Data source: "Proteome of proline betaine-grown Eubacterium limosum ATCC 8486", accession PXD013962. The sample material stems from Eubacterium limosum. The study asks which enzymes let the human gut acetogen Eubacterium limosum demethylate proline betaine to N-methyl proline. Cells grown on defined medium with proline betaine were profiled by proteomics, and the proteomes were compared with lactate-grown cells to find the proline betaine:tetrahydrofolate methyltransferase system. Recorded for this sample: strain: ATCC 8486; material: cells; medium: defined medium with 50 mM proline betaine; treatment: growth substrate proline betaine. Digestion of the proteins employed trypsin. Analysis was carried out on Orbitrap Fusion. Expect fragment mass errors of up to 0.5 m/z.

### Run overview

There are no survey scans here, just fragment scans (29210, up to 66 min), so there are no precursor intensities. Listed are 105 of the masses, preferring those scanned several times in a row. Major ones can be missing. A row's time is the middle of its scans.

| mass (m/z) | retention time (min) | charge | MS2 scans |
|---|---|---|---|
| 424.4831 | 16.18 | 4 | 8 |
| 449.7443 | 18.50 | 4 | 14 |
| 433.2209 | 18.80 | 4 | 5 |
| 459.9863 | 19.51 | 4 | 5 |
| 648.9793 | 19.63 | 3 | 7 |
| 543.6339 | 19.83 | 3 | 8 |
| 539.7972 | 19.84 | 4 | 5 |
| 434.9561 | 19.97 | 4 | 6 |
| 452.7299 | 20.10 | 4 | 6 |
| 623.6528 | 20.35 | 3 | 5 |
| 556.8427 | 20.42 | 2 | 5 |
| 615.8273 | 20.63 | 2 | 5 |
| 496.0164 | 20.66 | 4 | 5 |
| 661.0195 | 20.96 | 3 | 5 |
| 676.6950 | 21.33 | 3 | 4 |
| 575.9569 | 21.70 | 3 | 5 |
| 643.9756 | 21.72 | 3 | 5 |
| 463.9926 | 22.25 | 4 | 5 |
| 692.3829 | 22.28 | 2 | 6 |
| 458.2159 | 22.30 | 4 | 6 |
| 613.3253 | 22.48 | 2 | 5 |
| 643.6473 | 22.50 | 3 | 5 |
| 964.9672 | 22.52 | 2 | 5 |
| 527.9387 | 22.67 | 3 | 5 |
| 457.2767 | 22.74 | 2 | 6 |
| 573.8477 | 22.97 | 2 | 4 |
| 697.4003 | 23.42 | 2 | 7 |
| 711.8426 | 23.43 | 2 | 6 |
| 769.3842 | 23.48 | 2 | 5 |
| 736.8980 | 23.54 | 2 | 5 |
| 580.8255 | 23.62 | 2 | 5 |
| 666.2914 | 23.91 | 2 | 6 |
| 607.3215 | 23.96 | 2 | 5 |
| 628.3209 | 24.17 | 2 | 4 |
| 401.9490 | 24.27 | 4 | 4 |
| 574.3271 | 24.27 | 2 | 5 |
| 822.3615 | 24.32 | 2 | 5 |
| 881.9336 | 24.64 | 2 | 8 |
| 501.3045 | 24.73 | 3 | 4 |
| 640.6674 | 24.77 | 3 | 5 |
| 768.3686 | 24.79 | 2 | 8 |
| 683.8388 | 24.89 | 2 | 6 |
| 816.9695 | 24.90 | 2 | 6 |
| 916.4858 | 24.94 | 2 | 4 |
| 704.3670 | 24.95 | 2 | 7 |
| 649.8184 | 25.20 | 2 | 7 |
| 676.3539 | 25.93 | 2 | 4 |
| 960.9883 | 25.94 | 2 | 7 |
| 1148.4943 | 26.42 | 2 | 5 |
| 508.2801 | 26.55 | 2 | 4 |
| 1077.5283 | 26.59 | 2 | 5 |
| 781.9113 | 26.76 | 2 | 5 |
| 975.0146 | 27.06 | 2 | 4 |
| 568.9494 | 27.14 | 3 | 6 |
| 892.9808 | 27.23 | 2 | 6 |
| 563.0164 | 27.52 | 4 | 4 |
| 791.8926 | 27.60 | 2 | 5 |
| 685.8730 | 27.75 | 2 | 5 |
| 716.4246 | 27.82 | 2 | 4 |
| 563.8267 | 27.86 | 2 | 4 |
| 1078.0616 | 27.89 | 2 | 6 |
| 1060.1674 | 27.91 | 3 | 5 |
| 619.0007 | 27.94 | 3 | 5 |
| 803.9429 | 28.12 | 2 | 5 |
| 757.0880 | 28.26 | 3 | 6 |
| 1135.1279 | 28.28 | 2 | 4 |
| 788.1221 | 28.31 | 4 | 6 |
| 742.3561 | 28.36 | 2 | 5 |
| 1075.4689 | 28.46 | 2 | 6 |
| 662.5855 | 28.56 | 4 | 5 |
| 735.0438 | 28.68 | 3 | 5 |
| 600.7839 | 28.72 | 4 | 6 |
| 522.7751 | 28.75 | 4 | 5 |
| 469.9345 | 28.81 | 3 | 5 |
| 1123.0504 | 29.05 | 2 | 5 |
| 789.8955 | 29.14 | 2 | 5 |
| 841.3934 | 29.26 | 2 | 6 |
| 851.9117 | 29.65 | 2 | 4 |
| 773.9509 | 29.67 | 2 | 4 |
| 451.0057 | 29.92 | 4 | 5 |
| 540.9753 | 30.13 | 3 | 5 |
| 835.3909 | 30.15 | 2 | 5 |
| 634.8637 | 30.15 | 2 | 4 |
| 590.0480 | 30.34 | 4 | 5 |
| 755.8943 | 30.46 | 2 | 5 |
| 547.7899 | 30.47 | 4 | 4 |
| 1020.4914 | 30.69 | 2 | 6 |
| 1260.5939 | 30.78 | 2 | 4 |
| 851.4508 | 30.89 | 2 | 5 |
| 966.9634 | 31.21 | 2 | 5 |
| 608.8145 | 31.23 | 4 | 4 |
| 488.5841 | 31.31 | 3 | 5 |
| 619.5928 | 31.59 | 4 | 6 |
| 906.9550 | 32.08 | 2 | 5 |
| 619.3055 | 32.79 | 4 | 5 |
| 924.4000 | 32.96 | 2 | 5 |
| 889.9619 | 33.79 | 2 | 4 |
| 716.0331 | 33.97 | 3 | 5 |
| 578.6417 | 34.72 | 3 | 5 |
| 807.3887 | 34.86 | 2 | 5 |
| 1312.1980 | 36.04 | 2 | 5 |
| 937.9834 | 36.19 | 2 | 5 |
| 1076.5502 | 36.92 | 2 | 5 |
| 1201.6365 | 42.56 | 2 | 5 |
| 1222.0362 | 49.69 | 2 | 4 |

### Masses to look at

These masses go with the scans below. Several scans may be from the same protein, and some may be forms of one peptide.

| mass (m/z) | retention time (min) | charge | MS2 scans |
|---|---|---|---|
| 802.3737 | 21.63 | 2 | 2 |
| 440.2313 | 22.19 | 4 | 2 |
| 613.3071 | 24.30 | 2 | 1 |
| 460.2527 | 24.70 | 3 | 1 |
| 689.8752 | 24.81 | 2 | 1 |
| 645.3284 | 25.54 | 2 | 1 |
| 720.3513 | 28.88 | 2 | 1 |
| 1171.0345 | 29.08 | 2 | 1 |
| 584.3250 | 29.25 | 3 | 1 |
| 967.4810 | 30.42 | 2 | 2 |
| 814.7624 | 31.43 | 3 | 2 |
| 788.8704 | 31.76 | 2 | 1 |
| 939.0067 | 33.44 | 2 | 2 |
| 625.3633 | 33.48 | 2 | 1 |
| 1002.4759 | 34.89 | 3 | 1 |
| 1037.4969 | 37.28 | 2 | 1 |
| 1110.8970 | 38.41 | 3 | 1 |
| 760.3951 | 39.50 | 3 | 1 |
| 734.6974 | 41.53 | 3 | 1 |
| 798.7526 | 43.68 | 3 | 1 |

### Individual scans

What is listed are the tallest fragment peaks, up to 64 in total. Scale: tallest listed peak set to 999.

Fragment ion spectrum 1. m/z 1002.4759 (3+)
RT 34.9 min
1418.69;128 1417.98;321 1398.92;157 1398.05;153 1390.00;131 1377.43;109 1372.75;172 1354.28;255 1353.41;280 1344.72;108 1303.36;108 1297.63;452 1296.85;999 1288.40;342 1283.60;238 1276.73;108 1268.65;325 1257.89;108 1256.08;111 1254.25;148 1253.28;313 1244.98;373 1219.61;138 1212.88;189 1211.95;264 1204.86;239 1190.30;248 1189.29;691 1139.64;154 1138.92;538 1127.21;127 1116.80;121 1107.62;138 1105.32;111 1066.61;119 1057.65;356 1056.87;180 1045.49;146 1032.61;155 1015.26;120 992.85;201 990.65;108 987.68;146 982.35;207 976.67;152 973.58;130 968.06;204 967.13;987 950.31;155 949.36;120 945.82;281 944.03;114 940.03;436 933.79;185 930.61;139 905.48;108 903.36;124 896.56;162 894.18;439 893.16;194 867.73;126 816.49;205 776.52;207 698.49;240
Identified fragments:
- 698.49: y12^2
- 776.52: y14^2 +GV
- 1138.92: y20^2
- 1189.29: y21^2 +T
- 1253.28: y22^2 +Q
- 1296.85: y23^2 +S
- 1353.41: y24^2 +L
- 1417.98: y25^2 +E
- 1219.61: b11
- 967.13: b18-18^2
Assignment: AVELSQTYDIVYAGVGFHPSDC[Carbamidomethyl]VSFDK with an M+1 precursor [0.85]; or other [0.15]
Source protein: Hydrolase TatD (B2M23_03875, A0AAC9QS41)

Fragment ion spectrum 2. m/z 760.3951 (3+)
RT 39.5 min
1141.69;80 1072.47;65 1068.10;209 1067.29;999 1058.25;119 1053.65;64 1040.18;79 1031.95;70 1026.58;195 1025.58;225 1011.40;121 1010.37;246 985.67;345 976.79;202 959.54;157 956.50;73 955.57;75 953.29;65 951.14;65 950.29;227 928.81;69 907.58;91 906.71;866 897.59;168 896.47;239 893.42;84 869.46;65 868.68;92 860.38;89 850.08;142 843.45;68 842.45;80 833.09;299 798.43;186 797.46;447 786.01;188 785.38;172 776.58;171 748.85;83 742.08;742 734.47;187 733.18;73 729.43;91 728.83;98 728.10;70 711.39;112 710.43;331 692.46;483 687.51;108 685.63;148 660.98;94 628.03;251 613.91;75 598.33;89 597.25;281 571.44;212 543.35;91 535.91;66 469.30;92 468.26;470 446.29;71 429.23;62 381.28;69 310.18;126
Identified fragments:
- 310.18: y2 +YK
- 381.28: y3 +A
- 468.26: y4 +S
- 597.25: y5 +E
- 710.43: y6 +I
- 797.46: y7 +S
- 896.47: y8 +V
- 1025.58: y9 +E
- 729.43: b6
- 842.45: b7 +L
- 955.57: b8 +I
- 535.91: b9^2 +D
- 1141.69: b10 +A
- 571.44: b10^2
- 628.03: b11^2 +I
- 692.46: b12^2 +E
- 742.08: b13^2 +V
- 785.38: b14^2 +S
- 906.71: b16^2 +IE
- 950.29: b17^2 +S
- 985.67: b18^2 +A
- 1067.29: b19^2 +Y
- 833.09: b15-18^2
- 1058.25: b19-18^2
- 469.30: y4 13C
- 598.33: y5 13C
- 798.43: y7 13C
- 897.59: y8 13C
Assignment: NIDKEELIDAIEVSIESAYK [0.99]
Source protein: Transcription termination/antitermination protein NusA (nusA, A0AAC9QXR9)

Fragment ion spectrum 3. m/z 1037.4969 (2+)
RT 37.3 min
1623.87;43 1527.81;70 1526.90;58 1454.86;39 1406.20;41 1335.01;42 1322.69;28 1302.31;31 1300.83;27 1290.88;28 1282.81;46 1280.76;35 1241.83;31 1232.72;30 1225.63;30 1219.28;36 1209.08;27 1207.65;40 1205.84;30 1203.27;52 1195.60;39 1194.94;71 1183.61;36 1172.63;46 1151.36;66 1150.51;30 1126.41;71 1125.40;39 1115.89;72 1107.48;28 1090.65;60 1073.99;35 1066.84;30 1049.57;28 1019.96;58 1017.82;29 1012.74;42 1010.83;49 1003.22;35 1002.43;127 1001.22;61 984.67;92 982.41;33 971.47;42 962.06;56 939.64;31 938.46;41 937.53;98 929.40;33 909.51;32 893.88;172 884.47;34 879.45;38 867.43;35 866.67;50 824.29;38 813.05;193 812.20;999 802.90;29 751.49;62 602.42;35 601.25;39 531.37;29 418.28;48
Identified fragments:
- 418.28: y3 +WGR
- 531.37: y4 +I
- 751.49: y6 +GY
- 937.53: y8 +AD
- 812.20: y15^2
- 893.88: y16^2 +Y
- 879.45: b7
- 1207.65: b11
- 1322.69: b12 +D
- 938.46: y8 13C
Assignment: WTYPPFSGTVADGYIWGR with an M+1 precursor [0.75]; or other [0.25]
Source protein: M20/M25/M40 family metallo-hydrolase (PTZ04_00160, A0ABT5UIU4), if the peptide is right

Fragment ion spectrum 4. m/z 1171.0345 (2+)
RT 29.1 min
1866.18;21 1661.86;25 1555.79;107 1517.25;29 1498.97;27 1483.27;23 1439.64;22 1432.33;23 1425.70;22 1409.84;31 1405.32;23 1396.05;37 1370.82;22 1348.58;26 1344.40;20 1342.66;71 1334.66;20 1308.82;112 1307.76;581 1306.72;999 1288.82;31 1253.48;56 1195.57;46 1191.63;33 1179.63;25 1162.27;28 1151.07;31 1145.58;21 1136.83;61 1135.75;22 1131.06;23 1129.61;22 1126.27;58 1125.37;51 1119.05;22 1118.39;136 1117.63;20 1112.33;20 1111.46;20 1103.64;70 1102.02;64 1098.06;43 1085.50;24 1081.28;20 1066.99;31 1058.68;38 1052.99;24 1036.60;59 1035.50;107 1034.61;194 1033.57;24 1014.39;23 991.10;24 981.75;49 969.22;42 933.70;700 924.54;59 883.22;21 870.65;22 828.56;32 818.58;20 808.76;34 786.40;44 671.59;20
Identified fragments:
- 1058.68: y10
- 1195.57: y11 +H
- 1555.79: y15
- 933.70: y18^2 +PNV
- 991.10: y19^2 +D
- 786.40: b7
- 1370.82: b13
- 1129.61: b11-17
- 1162.27: parent-18^2
Assignment: SC[Carbamidomethyl]LDPNVGGVFHSYSGSVEMAK [0.99]
Source protein: Hydrolase TatD (B2M23_03875, A0AAC9QS41)

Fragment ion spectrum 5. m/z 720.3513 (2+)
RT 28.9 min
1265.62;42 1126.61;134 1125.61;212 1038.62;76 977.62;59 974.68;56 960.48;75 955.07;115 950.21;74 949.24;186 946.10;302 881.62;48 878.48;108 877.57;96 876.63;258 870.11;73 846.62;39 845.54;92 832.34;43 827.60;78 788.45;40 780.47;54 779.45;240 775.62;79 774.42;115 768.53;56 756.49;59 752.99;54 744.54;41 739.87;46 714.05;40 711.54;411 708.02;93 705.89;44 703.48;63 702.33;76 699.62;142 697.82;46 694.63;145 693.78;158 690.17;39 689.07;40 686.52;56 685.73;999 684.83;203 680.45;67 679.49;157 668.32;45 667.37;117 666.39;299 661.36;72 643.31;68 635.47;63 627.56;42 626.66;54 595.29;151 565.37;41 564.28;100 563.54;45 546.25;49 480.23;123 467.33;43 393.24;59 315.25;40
Identified fragments:
- 393.24: y3 +AFR
- 832.34: b8
- 946.10: b10 +GG
- 1265.62: b13 +TAF
- 711.54: parent-18^2
Assignment: ISVDSC[Carbamidomethyl]LGGGTAFR [0.35]; or other [0.65]
Source protein: histidine kinase (PTZ04_09280, A0ABT5UND7), if the peptide is right

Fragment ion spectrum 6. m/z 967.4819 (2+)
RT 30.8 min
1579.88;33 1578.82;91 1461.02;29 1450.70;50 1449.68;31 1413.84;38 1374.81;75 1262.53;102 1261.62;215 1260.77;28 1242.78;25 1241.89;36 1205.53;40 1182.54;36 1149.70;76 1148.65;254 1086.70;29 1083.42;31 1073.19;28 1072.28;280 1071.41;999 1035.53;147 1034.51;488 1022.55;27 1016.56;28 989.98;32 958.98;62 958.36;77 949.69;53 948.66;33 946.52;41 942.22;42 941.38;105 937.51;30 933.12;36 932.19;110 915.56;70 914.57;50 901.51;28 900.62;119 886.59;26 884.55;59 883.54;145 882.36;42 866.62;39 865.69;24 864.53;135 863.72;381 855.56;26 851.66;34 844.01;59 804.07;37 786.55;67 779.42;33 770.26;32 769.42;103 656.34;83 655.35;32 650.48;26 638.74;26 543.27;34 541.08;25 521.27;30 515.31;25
Identified fragments:
- 521.27: y5
- 650.48: y6 +E
- 779.42: y7 +E
- 937.51: y9 +GT
- 1034.51: y10 +P
- 1148.65: y11 +N
- 1261.62: y12 +L
- 1374.81: y13 +I
- 1578.82: y15 +GF
- 786.55: b8
- 900.62: b9 +N
- 1413.84: b14
- 1016.56: y10-18
- 543.27: b6-17
- 655.35: b7-18
- 656.34: b7-17
- 769.42: b8-17
- 883.54: b9-17
- 770.26: b8-17 13C
- 884.55: b9-17 13C
- 901.51: b9 13C
- 1035.53: y10 13C
- 1149.70: y11 13C
- 1262.53: y12 13C
- 1579.88: y15 13C
Assignment: NAGIGFILNPGTEEGTSTR [0.99]
Source protein: Hydrolase TatD (B2M23_03875, A0AAC9QS41)

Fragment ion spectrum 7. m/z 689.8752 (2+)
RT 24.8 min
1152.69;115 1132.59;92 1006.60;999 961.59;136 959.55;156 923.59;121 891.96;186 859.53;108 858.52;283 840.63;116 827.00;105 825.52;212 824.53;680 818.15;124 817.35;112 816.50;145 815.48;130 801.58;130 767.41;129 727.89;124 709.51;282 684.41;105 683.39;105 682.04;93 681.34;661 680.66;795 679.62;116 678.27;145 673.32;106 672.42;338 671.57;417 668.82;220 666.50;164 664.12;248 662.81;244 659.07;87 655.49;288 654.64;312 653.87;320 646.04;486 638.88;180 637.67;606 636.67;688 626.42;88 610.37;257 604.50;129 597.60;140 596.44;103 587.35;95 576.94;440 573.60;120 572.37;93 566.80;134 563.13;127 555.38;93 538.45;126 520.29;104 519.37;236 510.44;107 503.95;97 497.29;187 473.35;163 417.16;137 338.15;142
Identified fragments:
- 497.29: y4
- 610.37: y5 +I
- 709.51: y6 +V
- 824.53: y7 +D
- 923.59: y8 +V
- 519.37: y9^2 +N
- 1152.69: y10 +D
- 576.94: y10^2
- 555.38: b5
- 538.45: b5-17
- 680.66: parent-18^2
- 825.52: y7 13C
Assignment: LLDNVDVINHAR [0.99]
Source protein: 1-(5-phosphoribosyl)-5-amino-4-imidazole-carboxylate carboxylase (B2M23_01615, A0AAC9QRC4)

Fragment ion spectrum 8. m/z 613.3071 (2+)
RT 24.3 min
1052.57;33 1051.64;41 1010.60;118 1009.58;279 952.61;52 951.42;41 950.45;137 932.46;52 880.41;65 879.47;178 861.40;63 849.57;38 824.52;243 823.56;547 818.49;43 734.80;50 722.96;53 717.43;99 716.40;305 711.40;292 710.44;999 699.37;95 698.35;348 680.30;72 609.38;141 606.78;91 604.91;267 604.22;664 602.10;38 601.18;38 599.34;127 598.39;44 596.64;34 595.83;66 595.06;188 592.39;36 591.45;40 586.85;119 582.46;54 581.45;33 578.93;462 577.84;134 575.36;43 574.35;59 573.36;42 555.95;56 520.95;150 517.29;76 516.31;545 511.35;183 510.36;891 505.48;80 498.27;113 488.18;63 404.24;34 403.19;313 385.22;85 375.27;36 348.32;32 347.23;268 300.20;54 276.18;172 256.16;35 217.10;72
Identified fragments:
- 276.18: y2 +TR
- 347.23: y3 +A
- 510.36: y4 +Y
- 609.38: y5 +V
- 710.44: y6 +T
- 823.56: y7 +I
- 952.61: y8 +E
- 1009.58: y9 +G
- 505.48: y9^2
- 555.95: y10^2 +T
- 217.10: b2 +DT
- 403.19: b4 +GE
- 516.31: b5 +I
- 716.40: b7 +TV
- 879.47: b8 +Y
- 950.45: b9 +A
- 1051.64: b10 +T
- 591.45: y5-18
- 256.16: b3-18
- 385.22: b4-18
- 498.27: b5-18
- 599.34: b6-18
- 698.35: b7-18
- 861.40: b8-18
- 932.46: b9-18
- 375.27: a4
- 604.22: parent-18^2
- 404.24: b4 13C
- 511.35: y4 13C
- 517.29: b5 13C
- 699.37: b7-18 13C
- 711.40: y6 13C
- 717.43: b7 13C
- 824.52: y7 13C
- 880.41: b8 13C
- 951.42: b9 13C
- 1010.60: y9 13C
- 1052.57: b10 13C
Assignment: DTGEITVYATR [0.99]
Source protein: Transcription termination/antitermination protein NusA (nusA, A0AAC9QXR9)

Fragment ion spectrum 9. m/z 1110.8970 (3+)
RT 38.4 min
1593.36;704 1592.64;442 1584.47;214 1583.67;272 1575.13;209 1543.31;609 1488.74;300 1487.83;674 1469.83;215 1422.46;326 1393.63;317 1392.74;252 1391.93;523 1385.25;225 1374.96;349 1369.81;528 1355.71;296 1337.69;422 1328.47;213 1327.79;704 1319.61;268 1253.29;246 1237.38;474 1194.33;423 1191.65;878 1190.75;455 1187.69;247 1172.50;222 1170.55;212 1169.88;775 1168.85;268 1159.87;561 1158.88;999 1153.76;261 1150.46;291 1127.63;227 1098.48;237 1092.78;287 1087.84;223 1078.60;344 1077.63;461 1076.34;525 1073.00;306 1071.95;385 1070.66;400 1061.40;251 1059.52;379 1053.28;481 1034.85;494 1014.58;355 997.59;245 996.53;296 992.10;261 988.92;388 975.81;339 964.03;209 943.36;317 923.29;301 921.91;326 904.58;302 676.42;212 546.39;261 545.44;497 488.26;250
Identified fragments:
- 488.26: y4
- 545.44: y5 +G
- 676.42: y6 +M
- 904.58: y8 +EV
- 921.91: y18^2
- 1158.88: y23^2
- 1194.33: y24^2 +A
- 1014.58: b11
- 1172.50: b13 +GT
- 1487.83: b16 +SDI
- 1127.63: b24^2
- 1327.79: b28^2
- 1393.63: b29^2 +M
- 1592.64: b33^2
- 996.53: b11-18
- 1469.83: b16-18 or b31-18^2
- 1488.74: b16 13C
Assignment: VSEGTIAVVSAGTSDIPVAEEAAVTAEVMGNQVK with an M+1 precursor [0.90]
Source protein: 1-(5-phosphoribosyl)-5-amino-4-imidazole-carboxylate carboxylase (B2M23_01615, A0AAC9QRC4)

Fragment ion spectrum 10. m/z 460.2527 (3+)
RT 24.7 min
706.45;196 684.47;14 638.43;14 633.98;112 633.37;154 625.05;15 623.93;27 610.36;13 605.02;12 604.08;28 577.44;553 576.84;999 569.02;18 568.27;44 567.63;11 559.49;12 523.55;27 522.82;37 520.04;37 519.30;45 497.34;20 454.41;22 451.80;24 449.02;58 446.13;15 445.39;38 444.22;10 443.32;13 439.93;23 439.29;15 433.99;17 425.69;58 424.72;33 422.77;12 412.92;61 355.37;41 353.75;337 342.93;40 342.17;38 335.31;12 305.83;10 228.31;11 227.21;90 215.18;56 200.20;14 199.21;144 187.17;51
Identified fragments:
- 355.37: y6^2
- 412.92: y7^2 +D
- 519.30: y9^2 +NV
- 576.84: y10^2 +D
- 633.37: y11^2 +L
- 227.21: b2 +LL
- 342.17: b3 +D
- 199.21: a2
Assignment: LLDNVDVINHAR [0.99]
Source protein: 1-(5-phosphoribosyl)-5-amino-4-imidazole-carboxylate carboxylase (B2M23_01615, A0AAC9QRC4)

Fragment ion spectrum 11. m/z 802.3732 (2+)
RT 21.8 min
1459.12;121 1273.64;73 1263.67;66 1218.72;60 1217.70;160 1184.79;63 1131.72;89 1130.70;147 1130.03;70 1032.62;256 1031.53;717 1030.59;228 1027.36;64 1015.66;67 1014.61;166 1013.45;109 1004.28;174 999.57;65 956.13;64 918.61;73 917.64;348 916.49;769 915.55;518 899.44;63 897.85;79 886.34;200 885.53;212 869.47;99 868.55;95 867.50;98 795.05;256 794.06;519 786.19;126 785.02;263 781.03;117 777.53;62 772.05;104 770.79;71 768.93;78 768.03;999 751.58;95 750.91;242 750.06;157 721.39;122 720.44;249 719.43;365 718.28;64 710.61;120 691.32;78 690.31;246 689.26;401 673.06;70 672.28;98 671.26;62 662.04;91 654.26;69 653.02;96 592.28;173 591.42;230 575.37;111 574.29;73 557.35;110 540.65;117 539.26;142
Identified fragments:
- 591.42: y5
- 719.43: y7 +GA
- 915.55: y9 +PV
- 1030.59: y10 +D
- 689.26: b7
- 885.53: b9 +PV
- 1013.45: b11 +GA
- 557.35: b6-17
- 671.26: b7-18
- 672.28: b7-17
- 867.50: b9-18
Assignment: ANDSSVDPVGAC[Carbamidomethyl]VGQK [0.90]
Source protein: Transcription termination/antitermination protein NusA (nusA, A0AAC9QXR9)

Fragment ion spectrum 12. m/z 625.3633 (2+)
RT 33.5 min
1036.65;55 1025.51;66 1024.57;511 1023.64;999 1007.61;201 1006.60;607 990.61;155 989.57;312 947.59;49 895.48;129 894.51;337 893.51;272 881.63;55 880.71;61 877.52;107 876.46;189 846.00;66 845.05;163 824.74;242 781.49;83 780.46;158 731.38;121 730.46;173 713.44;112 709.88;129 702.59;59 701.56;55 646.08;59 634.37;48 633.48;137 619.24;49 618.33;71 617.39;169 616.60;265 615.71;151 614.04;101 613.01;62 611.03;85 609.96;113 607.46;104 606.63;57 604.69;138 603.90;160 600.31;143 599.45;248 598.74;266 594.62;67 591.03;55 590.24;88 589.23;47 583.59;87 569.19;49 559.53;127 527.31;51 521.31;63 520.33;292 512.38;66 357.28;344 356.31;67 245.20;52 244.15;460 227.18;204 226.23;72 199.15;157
Identified fragments:
- 244.15: y2 +PK
- 357.28: y3 +I
- 520.33: y4 +Y
- 633.48: y5 +L
- 780.46: y6 +F
- 894.51: y7 +N
- 1023.64: y8 +E
- 512.38: y8^2
- 227.18: b2 +LI
- 356.31: b3 +E
- 730.46: b6 +NFL
- 893.51: b7 +Y
- 1006.60: b8 +I
- 226.23: y2-18
- 713.44: b6-17
- 876.46: b7-17
- 989.57: b8-17
- 199.15: a2
- 616.60: parent-18^2
- 521.31: y4 13C
- 634.37: y5 13C
- 781.49: y6 13C
- 895.48: y7 13C
- 990.61: b8-17 13C
- 1007.61: b8 13C
- 1024.57: y8 13C
Assignment: LIENFLYIPK [0.99]
Source protein: RNA polymerase subunit sigma-70 (B2M23_11790, A0AAC9QV96)

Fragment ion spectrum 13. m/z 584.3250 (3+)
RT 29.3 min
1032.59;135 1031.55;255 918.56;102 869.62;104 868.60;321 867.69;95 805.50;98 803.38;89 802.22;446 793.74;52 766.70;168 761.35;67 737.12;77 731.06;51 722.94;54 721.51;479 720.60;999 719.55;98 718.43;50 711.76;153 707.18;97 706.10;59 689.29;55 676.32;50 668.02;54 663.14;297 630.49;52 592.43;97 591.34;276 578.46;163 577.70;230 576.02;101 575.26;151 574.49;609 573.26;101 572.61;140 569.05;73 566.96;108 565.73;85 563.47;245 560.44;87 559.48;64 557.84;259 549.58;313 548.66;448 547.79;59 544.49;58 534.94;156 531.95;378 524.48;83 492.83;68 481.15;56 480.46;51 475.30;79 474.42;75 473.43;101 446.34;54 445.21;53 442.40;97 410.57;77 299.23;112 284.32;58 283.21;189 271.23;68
Identified fragments:
- 591.34: y5
- 719.55: y6 +K
- 473.43: y8^2 +LL
- 663.14: y11^2 +HIE
- 442.40: y11^3
- 720.60: y12^2 +D
- 802.22: y13^2 +Y
- 676.32: b5
- 805.50: b6 +E
- 918.56: b7 +L
- 1031.55: b8 +L
- 283.21: a2
- 592.43: y5 13C
- 1032.59: b8 13C
Assignment: FYDHIELLKPALYK with an M+1 precursor [0.99]
Source protein: M20/M25/M40 family metallo-hydrolase (PTZ04_00160, A0ABT5UIU4)

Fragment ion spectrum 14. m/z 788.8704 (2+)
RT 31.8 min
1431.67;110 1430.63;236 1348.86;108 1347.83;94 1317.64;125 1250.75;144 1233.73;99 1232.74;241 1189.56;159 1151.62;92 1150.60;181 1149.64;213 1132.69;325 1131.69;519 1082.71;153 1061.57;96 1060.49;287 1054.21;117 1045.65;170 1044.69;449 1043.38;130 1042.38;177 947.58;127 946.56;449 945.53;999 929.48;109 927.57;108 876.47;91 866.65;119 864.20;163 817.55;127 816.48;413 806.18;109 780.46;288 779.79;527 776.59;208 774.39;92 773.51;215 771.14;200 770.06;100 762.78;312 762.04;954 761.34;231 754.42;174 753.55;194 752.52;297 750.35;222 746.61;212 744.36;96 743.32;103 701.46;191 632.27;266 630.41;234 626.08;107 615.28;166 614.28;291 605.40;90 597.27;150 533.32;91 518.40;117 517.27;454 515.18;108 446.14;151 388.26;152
Identified fragments:
- 388.26: y3 +QLK
- 517.27: y4 +E
- 630.41: y5 +L
- 701.46: y6 +A
- 816.48: y7 +D
- 945.53: y8 +E
- 1044.69: y9 +V
- 1131.69: y10 +S
- 1232.74: y11 +T
- 1347.83: y12 +D
- 446.14: b4
- 533.32: b5 +S
- 632.27: b6 +V
- 761.34: b7 +E
- 876.47: b8 +D
- 1060.49: b10 +AL
- 1189.56: b11 +E
- 1317.64: b12 +Q
- 1430.63: b13 +L
- 927.57: y8-18
- 515.18: b5-18
- 614.28: b6-18
- 743.32: b7-18
- 929.48: b9-18
- 1042.38: b10-18
- 779.79: parent-18^2
- 518.40: y4 13C
- 817.55: y7 13C
- 946.56: y8 13C
- 1043.38: b10-18 13C
- 1045.65: y9 13C
- 1061.57: b10 13C
- 1132.69: y10 13C
- 1233.73: y11 13C
- 1431.67: b13 13C
Assignment: NDDTSVEDALEQLK [0.99]
Source protein: 1-(5-phosphoribosyl)-5-amino-4-imidazole-carboxylate carboxylase (B2M23_01615, A0AAC9QRC4)

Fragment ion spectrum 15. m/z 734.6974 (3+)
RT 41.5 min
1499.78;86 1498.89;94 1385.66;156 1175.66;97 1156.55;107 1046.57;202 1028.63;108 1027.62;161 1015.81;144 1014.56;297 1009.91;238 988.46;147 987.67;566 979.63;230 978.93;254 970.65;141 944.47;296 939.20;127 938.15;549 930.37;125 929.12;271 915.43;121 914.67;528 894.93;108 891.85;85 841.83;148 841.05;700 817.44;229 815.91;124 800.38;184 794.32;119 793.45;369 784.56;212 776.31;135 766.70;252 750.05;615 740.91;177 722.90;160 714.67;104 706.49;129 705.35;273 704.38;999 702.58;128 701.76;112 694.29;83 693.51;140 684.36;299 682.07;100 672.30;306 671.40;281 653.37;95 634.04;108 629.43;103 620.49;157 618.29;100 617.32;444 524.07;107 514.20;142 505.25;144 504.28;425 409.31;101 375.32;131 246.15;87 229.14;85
Identified fragments:
- 246.15: y2 +AR
- 375.32: y3 +E
- 504.28: y4 +E
- 617.32: y5 +L
- 704.38: y6 +S
- 817.44: y7 +I
- 409.31: y7^2
- 1046.57: y9 +TQ
- 524.07: y9^2
- 1175.66: y10 +E
- 701.76: y12^2 +NL
- 766.70: y13^2 +E
- 815.91: y14^2 +V
- 938.15: y16^2 +ED
- 987.67: y17^2 +V
- 229.14: b2 +DI
- 671.40: b6
- 800.38: b7 +E
- 1027.62: b9 +NL
- 514.20: b9^2
- 1156.55: b10 +E
- 629.43: b11^2 +T
- 1385.66: b12 +Q
- 1498.89: b13 +I
- 750.05: b13^2
- 793.45: b14^2 +S
- 914.67: b16^2 +LE
- 1014.56: b18^2 +EA
- 929.12: y16-18^2
- 653.37: b6-18
- 620.49: b11-18^2
- 684.36: b12-18^2
- 740.91: b13-18^2
- 784.56: b14-18^2
- 841.05: b15-18^2
- 505.25: y4 13C
- 618.29: y5 13C
- 705.35: y6 13C
- 1028.63: b9 13C
- 1499.78: b13 13C
Assignment: DIVEDVENLETQISLEEAR [0.99]
Source protein: Transcription termination/antitermination protein NusA (nusA, A0AAC9QXR9)

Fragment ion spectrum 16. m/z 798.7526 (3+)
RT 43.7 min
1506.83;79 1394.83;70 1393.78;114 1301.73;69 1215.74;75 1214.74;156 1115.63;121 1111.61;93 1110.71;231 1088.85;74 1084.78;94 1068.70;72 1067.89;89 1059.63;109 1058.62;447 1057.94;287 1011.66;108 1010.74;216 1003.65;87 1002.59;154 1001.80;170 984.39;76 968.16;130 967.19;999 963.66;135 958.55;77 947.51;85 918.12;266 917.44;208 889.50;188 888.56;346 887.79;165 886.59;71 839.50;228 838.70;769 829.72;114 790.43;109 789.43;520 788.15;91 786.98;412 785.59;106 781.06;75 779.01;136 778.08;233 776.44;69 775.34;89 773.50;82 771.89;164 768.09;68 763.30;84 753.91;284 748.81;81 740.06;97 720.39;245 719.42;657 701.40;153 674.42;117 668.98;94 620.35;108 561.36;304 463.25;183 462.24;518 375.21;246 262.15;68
Identified fragments:
- 262.15: y2 +SR
- 375.21: y3 +I
- 462.24: y4 +S
- 561.36: y5 +V
- 674.42: y6 +I
- 789.43: y7 +D
- 888.56: y8 +V
- 838.70: y15^2
- 1067.89: y19^2
- 620.35: b5
- 719.42: b6 +V
- 1393.78: b12
- 1506.83: b13 +I
- 753.91: b13^2
- 967.19: b17^2
- 1010.74: b18^2 +S
- 1110.71: b20^2 +IS
- 781.06: y14-18^2
- 701.40: b6-18
- 668.98: b11^2 or y12^2
- 917.44: b16^2 or a8
- 1001.80: b18-18^2 or y9
- 1058.62: y10 or b9
- 463.25: y4 13C
- 720.39: b6 13C
- 790.43: y7 13C
- 889.50: y8 13C
- 1394.83: b12 13C
Assignment: LFETEVPEIYDGIVDIVSISR [0.99]
Source protein: Transcription termination/antitermination protein NusA (nusA, A0AAC9QXR9)

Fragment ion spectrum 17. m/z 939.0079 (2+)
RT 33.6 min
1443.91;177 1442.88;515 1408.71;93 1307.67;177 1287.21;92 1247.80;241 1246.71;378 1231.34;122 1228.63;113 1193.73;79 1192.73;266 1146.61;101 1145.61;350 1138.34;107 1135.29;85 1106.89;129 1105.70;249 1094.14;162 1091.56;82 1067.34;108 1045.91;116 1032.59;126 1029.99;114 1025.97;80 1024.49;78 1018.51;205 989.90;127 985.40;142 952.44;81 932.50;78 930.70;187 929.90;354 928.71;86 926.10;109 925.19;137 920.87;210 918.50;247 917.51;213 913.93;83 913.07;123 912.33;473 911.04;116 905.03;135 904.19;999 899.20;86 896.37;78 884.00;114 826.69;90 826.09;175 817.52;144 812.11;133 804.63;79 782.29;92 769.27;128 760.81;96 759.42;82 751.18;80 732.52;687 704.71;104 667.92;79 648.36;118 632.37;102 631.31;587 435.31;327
Identified fragments:
- 435.31: y3 +PYR
- 631.31: y5 +PV
- 732.52: y6 +T
- 1105.70: y9 +PYL
- 1192.73: y10 +S
- 1307.67: y11 +D
- 1408.71: y12 +T
- 826.09: y14^2 +IE
- 1032.59: b9
- 1145.61: b10 +L
- 1246.71: b11 +T
- 1442.88: b13 +PV
- 1228.63: b11-18
- 929.90: parent-18^2
- 632.37: y5 13C
- 1106.89: y9 13C
- 1146.61: b10 13C
- 1193.73: y10 13C
- 1247.80: b11 13C
- 1443.91: b13 13C
Assignment: LLIETDSPYLTPVPYR [0.99]
Source protein: Hydrolase TatD (B2M23_03875, A0AAC9QS41)

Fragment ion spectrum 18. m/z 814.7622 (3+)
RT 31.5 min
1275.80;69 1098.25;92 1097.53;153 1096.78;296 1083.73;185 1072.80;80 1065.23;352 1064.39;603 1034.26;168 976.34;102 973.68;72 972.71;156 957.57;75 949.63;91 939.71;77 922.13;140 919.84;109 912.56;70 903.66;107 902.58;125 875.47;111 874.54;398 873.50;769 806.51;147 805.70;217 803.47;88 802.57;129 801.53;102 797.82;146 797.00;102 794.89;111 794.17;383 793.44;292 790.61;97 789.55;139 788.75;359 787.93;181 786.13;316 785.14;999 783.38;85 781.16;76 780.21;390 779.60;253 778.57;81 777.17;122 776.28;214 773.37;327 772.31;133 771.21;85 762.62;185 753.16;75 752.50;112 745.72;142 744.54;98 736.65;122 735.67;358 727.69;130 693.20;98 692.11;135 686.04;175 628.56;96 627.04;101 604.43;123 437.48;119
Identified fragments:
- 604.43: y6
- 776.28: y8 +TA
- 873.50: y9 +P
- 437.48: y9^2
- 772.31: y15^2
- 902.58: y17^2 +FL
- 1064.39: y20^2 +PLL
- 628.56: b11^2
- 686.04: b12^2 +D
- 735.67: b13^2 +V
- 785.14: b14^2 +V
- 919.84: b17^2 +PTA
- 777.17: y8 13C
- 874.54: y9 13C
Assignment: DAKPLLFLGHYDVVPTAPGSESK with an M+1 precursor [0.90]
Source protein: M20/M25/M40 family metallo-hydrolase (PTZ04_00160, A0ABT5UIU4)

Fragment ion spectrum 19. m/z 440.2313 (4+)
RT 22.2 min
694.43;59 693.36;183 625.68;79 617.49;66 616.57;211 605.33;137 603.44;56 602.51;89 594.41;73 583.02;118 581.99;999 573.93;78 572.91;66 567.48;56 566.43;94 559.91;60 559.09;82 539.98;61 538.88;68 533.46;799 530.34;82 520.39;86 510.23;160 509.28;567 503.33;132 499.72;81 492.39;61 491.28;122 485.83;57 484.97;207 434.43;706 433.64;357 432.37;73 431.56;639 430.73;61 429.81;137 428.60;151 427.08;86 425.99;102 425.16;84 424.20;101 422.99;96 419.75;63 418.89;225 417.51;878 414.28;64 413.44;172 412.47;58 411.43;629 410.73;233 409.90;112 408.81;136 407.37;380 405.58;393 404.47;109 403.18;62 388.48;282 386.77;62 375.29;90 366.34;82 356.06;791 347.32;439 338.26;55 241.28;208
Identified fragments:
- 375.29: y3 +LSR
- 484.97: y9^2
- 533.46: y10^2 +P
- 356.06: y10^3
- 417.51: y12^3 +PS
- 509.28: b6
- 693.36: b8 +PS
- 347.32: b8^2
- 424.20: b10^2 +PG
- 491.28: b6-18
- 503.33: y4 or b12^2
- 510.23: b6 13C
- 694.43: b8 13C
Assignment: GGHSAVPSPGSAIHQLSR [0.99]
Source protein: M20/M25/M40 family metallo-hydrolase (PTZ04_00160, A0ABT5UIU4)

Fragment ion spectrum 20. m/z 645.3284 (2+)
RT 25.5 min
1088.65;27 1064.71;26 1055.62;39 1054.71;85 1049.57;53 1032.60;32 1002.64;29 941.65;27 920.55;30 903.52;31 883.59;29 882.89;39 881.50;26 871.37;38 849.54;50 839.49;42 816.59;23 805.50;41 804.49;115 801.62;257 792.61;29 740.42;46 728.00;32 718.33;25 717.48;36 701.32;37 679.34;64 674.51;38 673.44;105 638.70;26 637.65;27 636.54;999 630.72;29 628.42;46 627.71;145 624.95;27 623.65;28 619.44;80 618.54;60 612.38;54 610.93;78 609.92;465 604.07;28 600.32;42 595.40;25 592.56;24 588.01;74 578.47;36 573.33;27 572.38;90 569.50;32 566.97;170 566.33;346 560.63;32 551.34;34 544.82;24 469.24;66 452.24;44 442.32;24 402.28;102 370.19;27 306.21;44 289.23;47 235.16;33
Identified fragments:
- 289.23: y2 +NR
- 402.28: y3 +I
- 572.38: y5 +GI
- 673.44: y6 +T
- 804.49: y7 +M
- 903.52: y8 +V
- 452.24: y8^2
- 1032.60: y9 +E
- 370.19: b3-17
- 469.24: b4-17
- 600.32: b5-17
- 701.32: b6-17
- 871.37: b8-17
- 636.54: parent-18^2
- 573.33: y5 13C
- 674.51: y6 13C
- 805.50: y7 13C
Assignment: QEEVMTGIINR [0.99]
Source protein: Transcription termination/antitermination protein NusA (nusA, A0AAC9QXR9)

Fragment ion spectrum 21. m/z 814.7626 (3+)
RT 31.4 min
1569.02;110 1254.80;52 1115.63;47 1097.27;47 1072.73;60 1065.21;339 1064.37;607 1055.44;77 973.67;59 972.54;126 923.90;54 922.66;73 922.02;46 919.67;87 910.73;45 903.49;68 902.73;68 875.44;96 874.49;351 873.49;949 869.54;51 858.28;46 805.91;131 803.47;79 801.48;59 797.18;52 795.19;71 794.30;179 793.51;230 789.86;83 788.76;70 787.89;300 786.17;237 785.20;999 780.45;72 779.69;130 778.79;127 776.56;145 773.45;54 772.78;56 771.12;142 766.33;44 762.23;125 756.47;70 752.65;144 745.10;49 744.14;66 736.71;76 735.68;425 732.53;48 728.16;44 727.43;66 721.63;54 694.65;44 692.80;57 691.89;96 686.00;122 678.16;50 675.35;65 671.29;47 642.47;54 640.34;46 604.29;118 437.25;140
Identified fragments:
- 604.29: y6
- 873.49: y9 +PTA
- 437.25: y9^2
- 972.54: y10 +V
- 744.14: y14^2
- 902.73: y17^2 +FLG
- 1064.37: y20^2 +PLL
- 752.65: y21^3 +K
- 686.00: b12^2
- 735.68: b13^2 +V
- 1569.02: b14 +V
- 785.20: b14^2
- 919.67: b17^2 +PTA
- 874.49: y9 13C
- 973.67: y10 13C
Assignment: DAKPLLFLGHYDVVPTAPGSESK with an M+1 precursor [0.99]
Source protein: M20/M25/M40 family metallo-hydrolase (PTZ04_00160, A0ABT5UIU4)

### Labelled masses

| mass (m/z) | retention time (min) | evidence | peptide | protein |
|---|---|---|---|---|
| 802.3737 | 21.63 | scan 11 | ANDSSVDPVGAC[Carbamidomethyl]VGQK | nusA |
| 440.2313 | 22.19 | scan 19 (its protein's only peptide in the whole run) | GGHSAVPSPGSAIHQLSR | M20/M25/M40 family metallo-hydrolase (A0ABT5UIU4) (rests on one peptide) |
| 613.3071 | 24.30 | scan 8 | DTGEITVYATR | nusA |
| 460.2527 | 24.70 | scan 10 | LLDNVDVINHAR | 1-(5-phosphoribosyl)-5-amino-4-imidazole-carboxylate carboxylase (A0AAC9QRC4) |
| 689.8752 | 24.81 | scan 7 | LLDNVDVINHAR | 1-(5-phosphoribosyl)-5-amino-4-imidazole-carboxylate carboxylase (A0AAC9QRC4) |
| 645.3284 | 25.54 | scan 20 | QEEVMTGIINR | nusA |
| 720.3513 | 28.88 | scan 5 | ISVDSC[Carbamidomethyl]LGGGTAFR (only a guess) | histidine kinase (A0ABT5UND7), if the peptide is right |
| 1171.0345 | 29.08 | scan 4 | SC[Carbamidomethyl]LDPNVGGVFHSYSGSVEMAK | Hydrolase TatD (A0AAC9QS41) |
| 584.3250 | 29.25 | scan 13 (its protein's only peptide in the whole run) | FYDHIELLKPALYK with an M+1 precursor | M20/M25/M40 family metallo-hydrolase (A0ABT5UIU4) (rests on one peptide) |
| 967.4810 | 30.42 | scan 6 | NAGIGFILNPGTEEGTSTR | Hydrolase TatD (A0AAC9QS41) |
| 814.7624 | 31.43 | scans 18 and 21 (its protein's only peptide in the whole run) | DAKPLLFLGHYDVVPTAPGSESK with an M+1 precursor | M20/M25/M40 family metallo-hydrolase (A0ABT5UIU4) (rests on one peptide) |
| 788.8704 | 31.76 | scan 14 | NDDTSVEDALEQLK | 1-(5-phosphoribosyl)-5-amino-4-imidazole-carboxylate carboxylase (A0AAC9QRC4) |
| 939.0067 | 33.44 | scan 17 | LLIETDSPYLTPVPYR | Hydrolase TatD (A0AAC9QS41) |
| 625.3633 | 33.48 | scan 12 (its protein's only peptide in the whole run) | LIENFLYIPK | RNA polymerase subunit sigma-70 (A0AAC9QV96) (rests on one peptide) |
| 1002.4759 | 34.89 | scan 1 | AVELSQTYDIVYAGVGFHPSDC[Carbamidomethyl]VSFDK with an M+1 precursor | Hydrolase TatD (A0AAC9QS41) |
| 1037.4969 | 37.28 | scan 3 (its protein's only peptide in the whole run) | WTYPPFSGTVADGYIWGR with an M+1 precursor (uncertain) | M20/M25/M40 family metallo-hydrolase (A0ABT5UIU4), if the peptide is right (rests on one peptide) |
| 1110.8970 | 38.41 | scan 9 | VSEGTIAVVSAGTSDIPVAEEAAVTAEVMGNQVK with an M+1 precursor | 1-(5-phosphoribosyl)-5-amino-4-imidazole-carboxylate carboxylase (A0AAC9QRC4) |
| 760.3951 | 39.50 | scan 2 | NIDKEELIDAIEVSIESAYK | nusA |
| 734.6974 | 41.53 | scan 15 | DIVEDVENLETQISLEEAR | nusA |
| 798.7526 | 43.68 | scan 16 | LFETEVPEIYDGIVDIVSISR | nusA |

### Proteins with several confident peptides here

- Scans 1, 4, 6 and 17: 4 peptides of Hydrolase TatD (B2M23_03875, A0AAC9QS41). These scans cover residues 27-72, 144-165 and 200-215 of its 256 residues.
- Scans 2, 8, 11, 15, 16 and 20: 6 peptides of Transcription termination/antitermination protein NusA (nusA, A0AAC9QXR9). These scans cover residues 17-36, 52-81, 134-144, 207-227 and 239-254 of its 411 residues.
- Scans 7, 9, 10 and 14: 3 peptides of 1-(5-phosphoribosyl)-5-amino-4-imidazole-carboxylate carboxylase (B2M23_01615, A0AAC9QRC4). These scans cover residues 15-28, 117-150 and 163-174 of its 250 residues.
- Scans 13, 18, 19 and 21: 3 peptides of M20/M25/M40 family metallo-hydrolase (PTZ04_00160, A0ABT5UIU4). These scans cover residues 74-96, 217-234 and 270-283 of its 448 residues. Scan 3 may belong here too.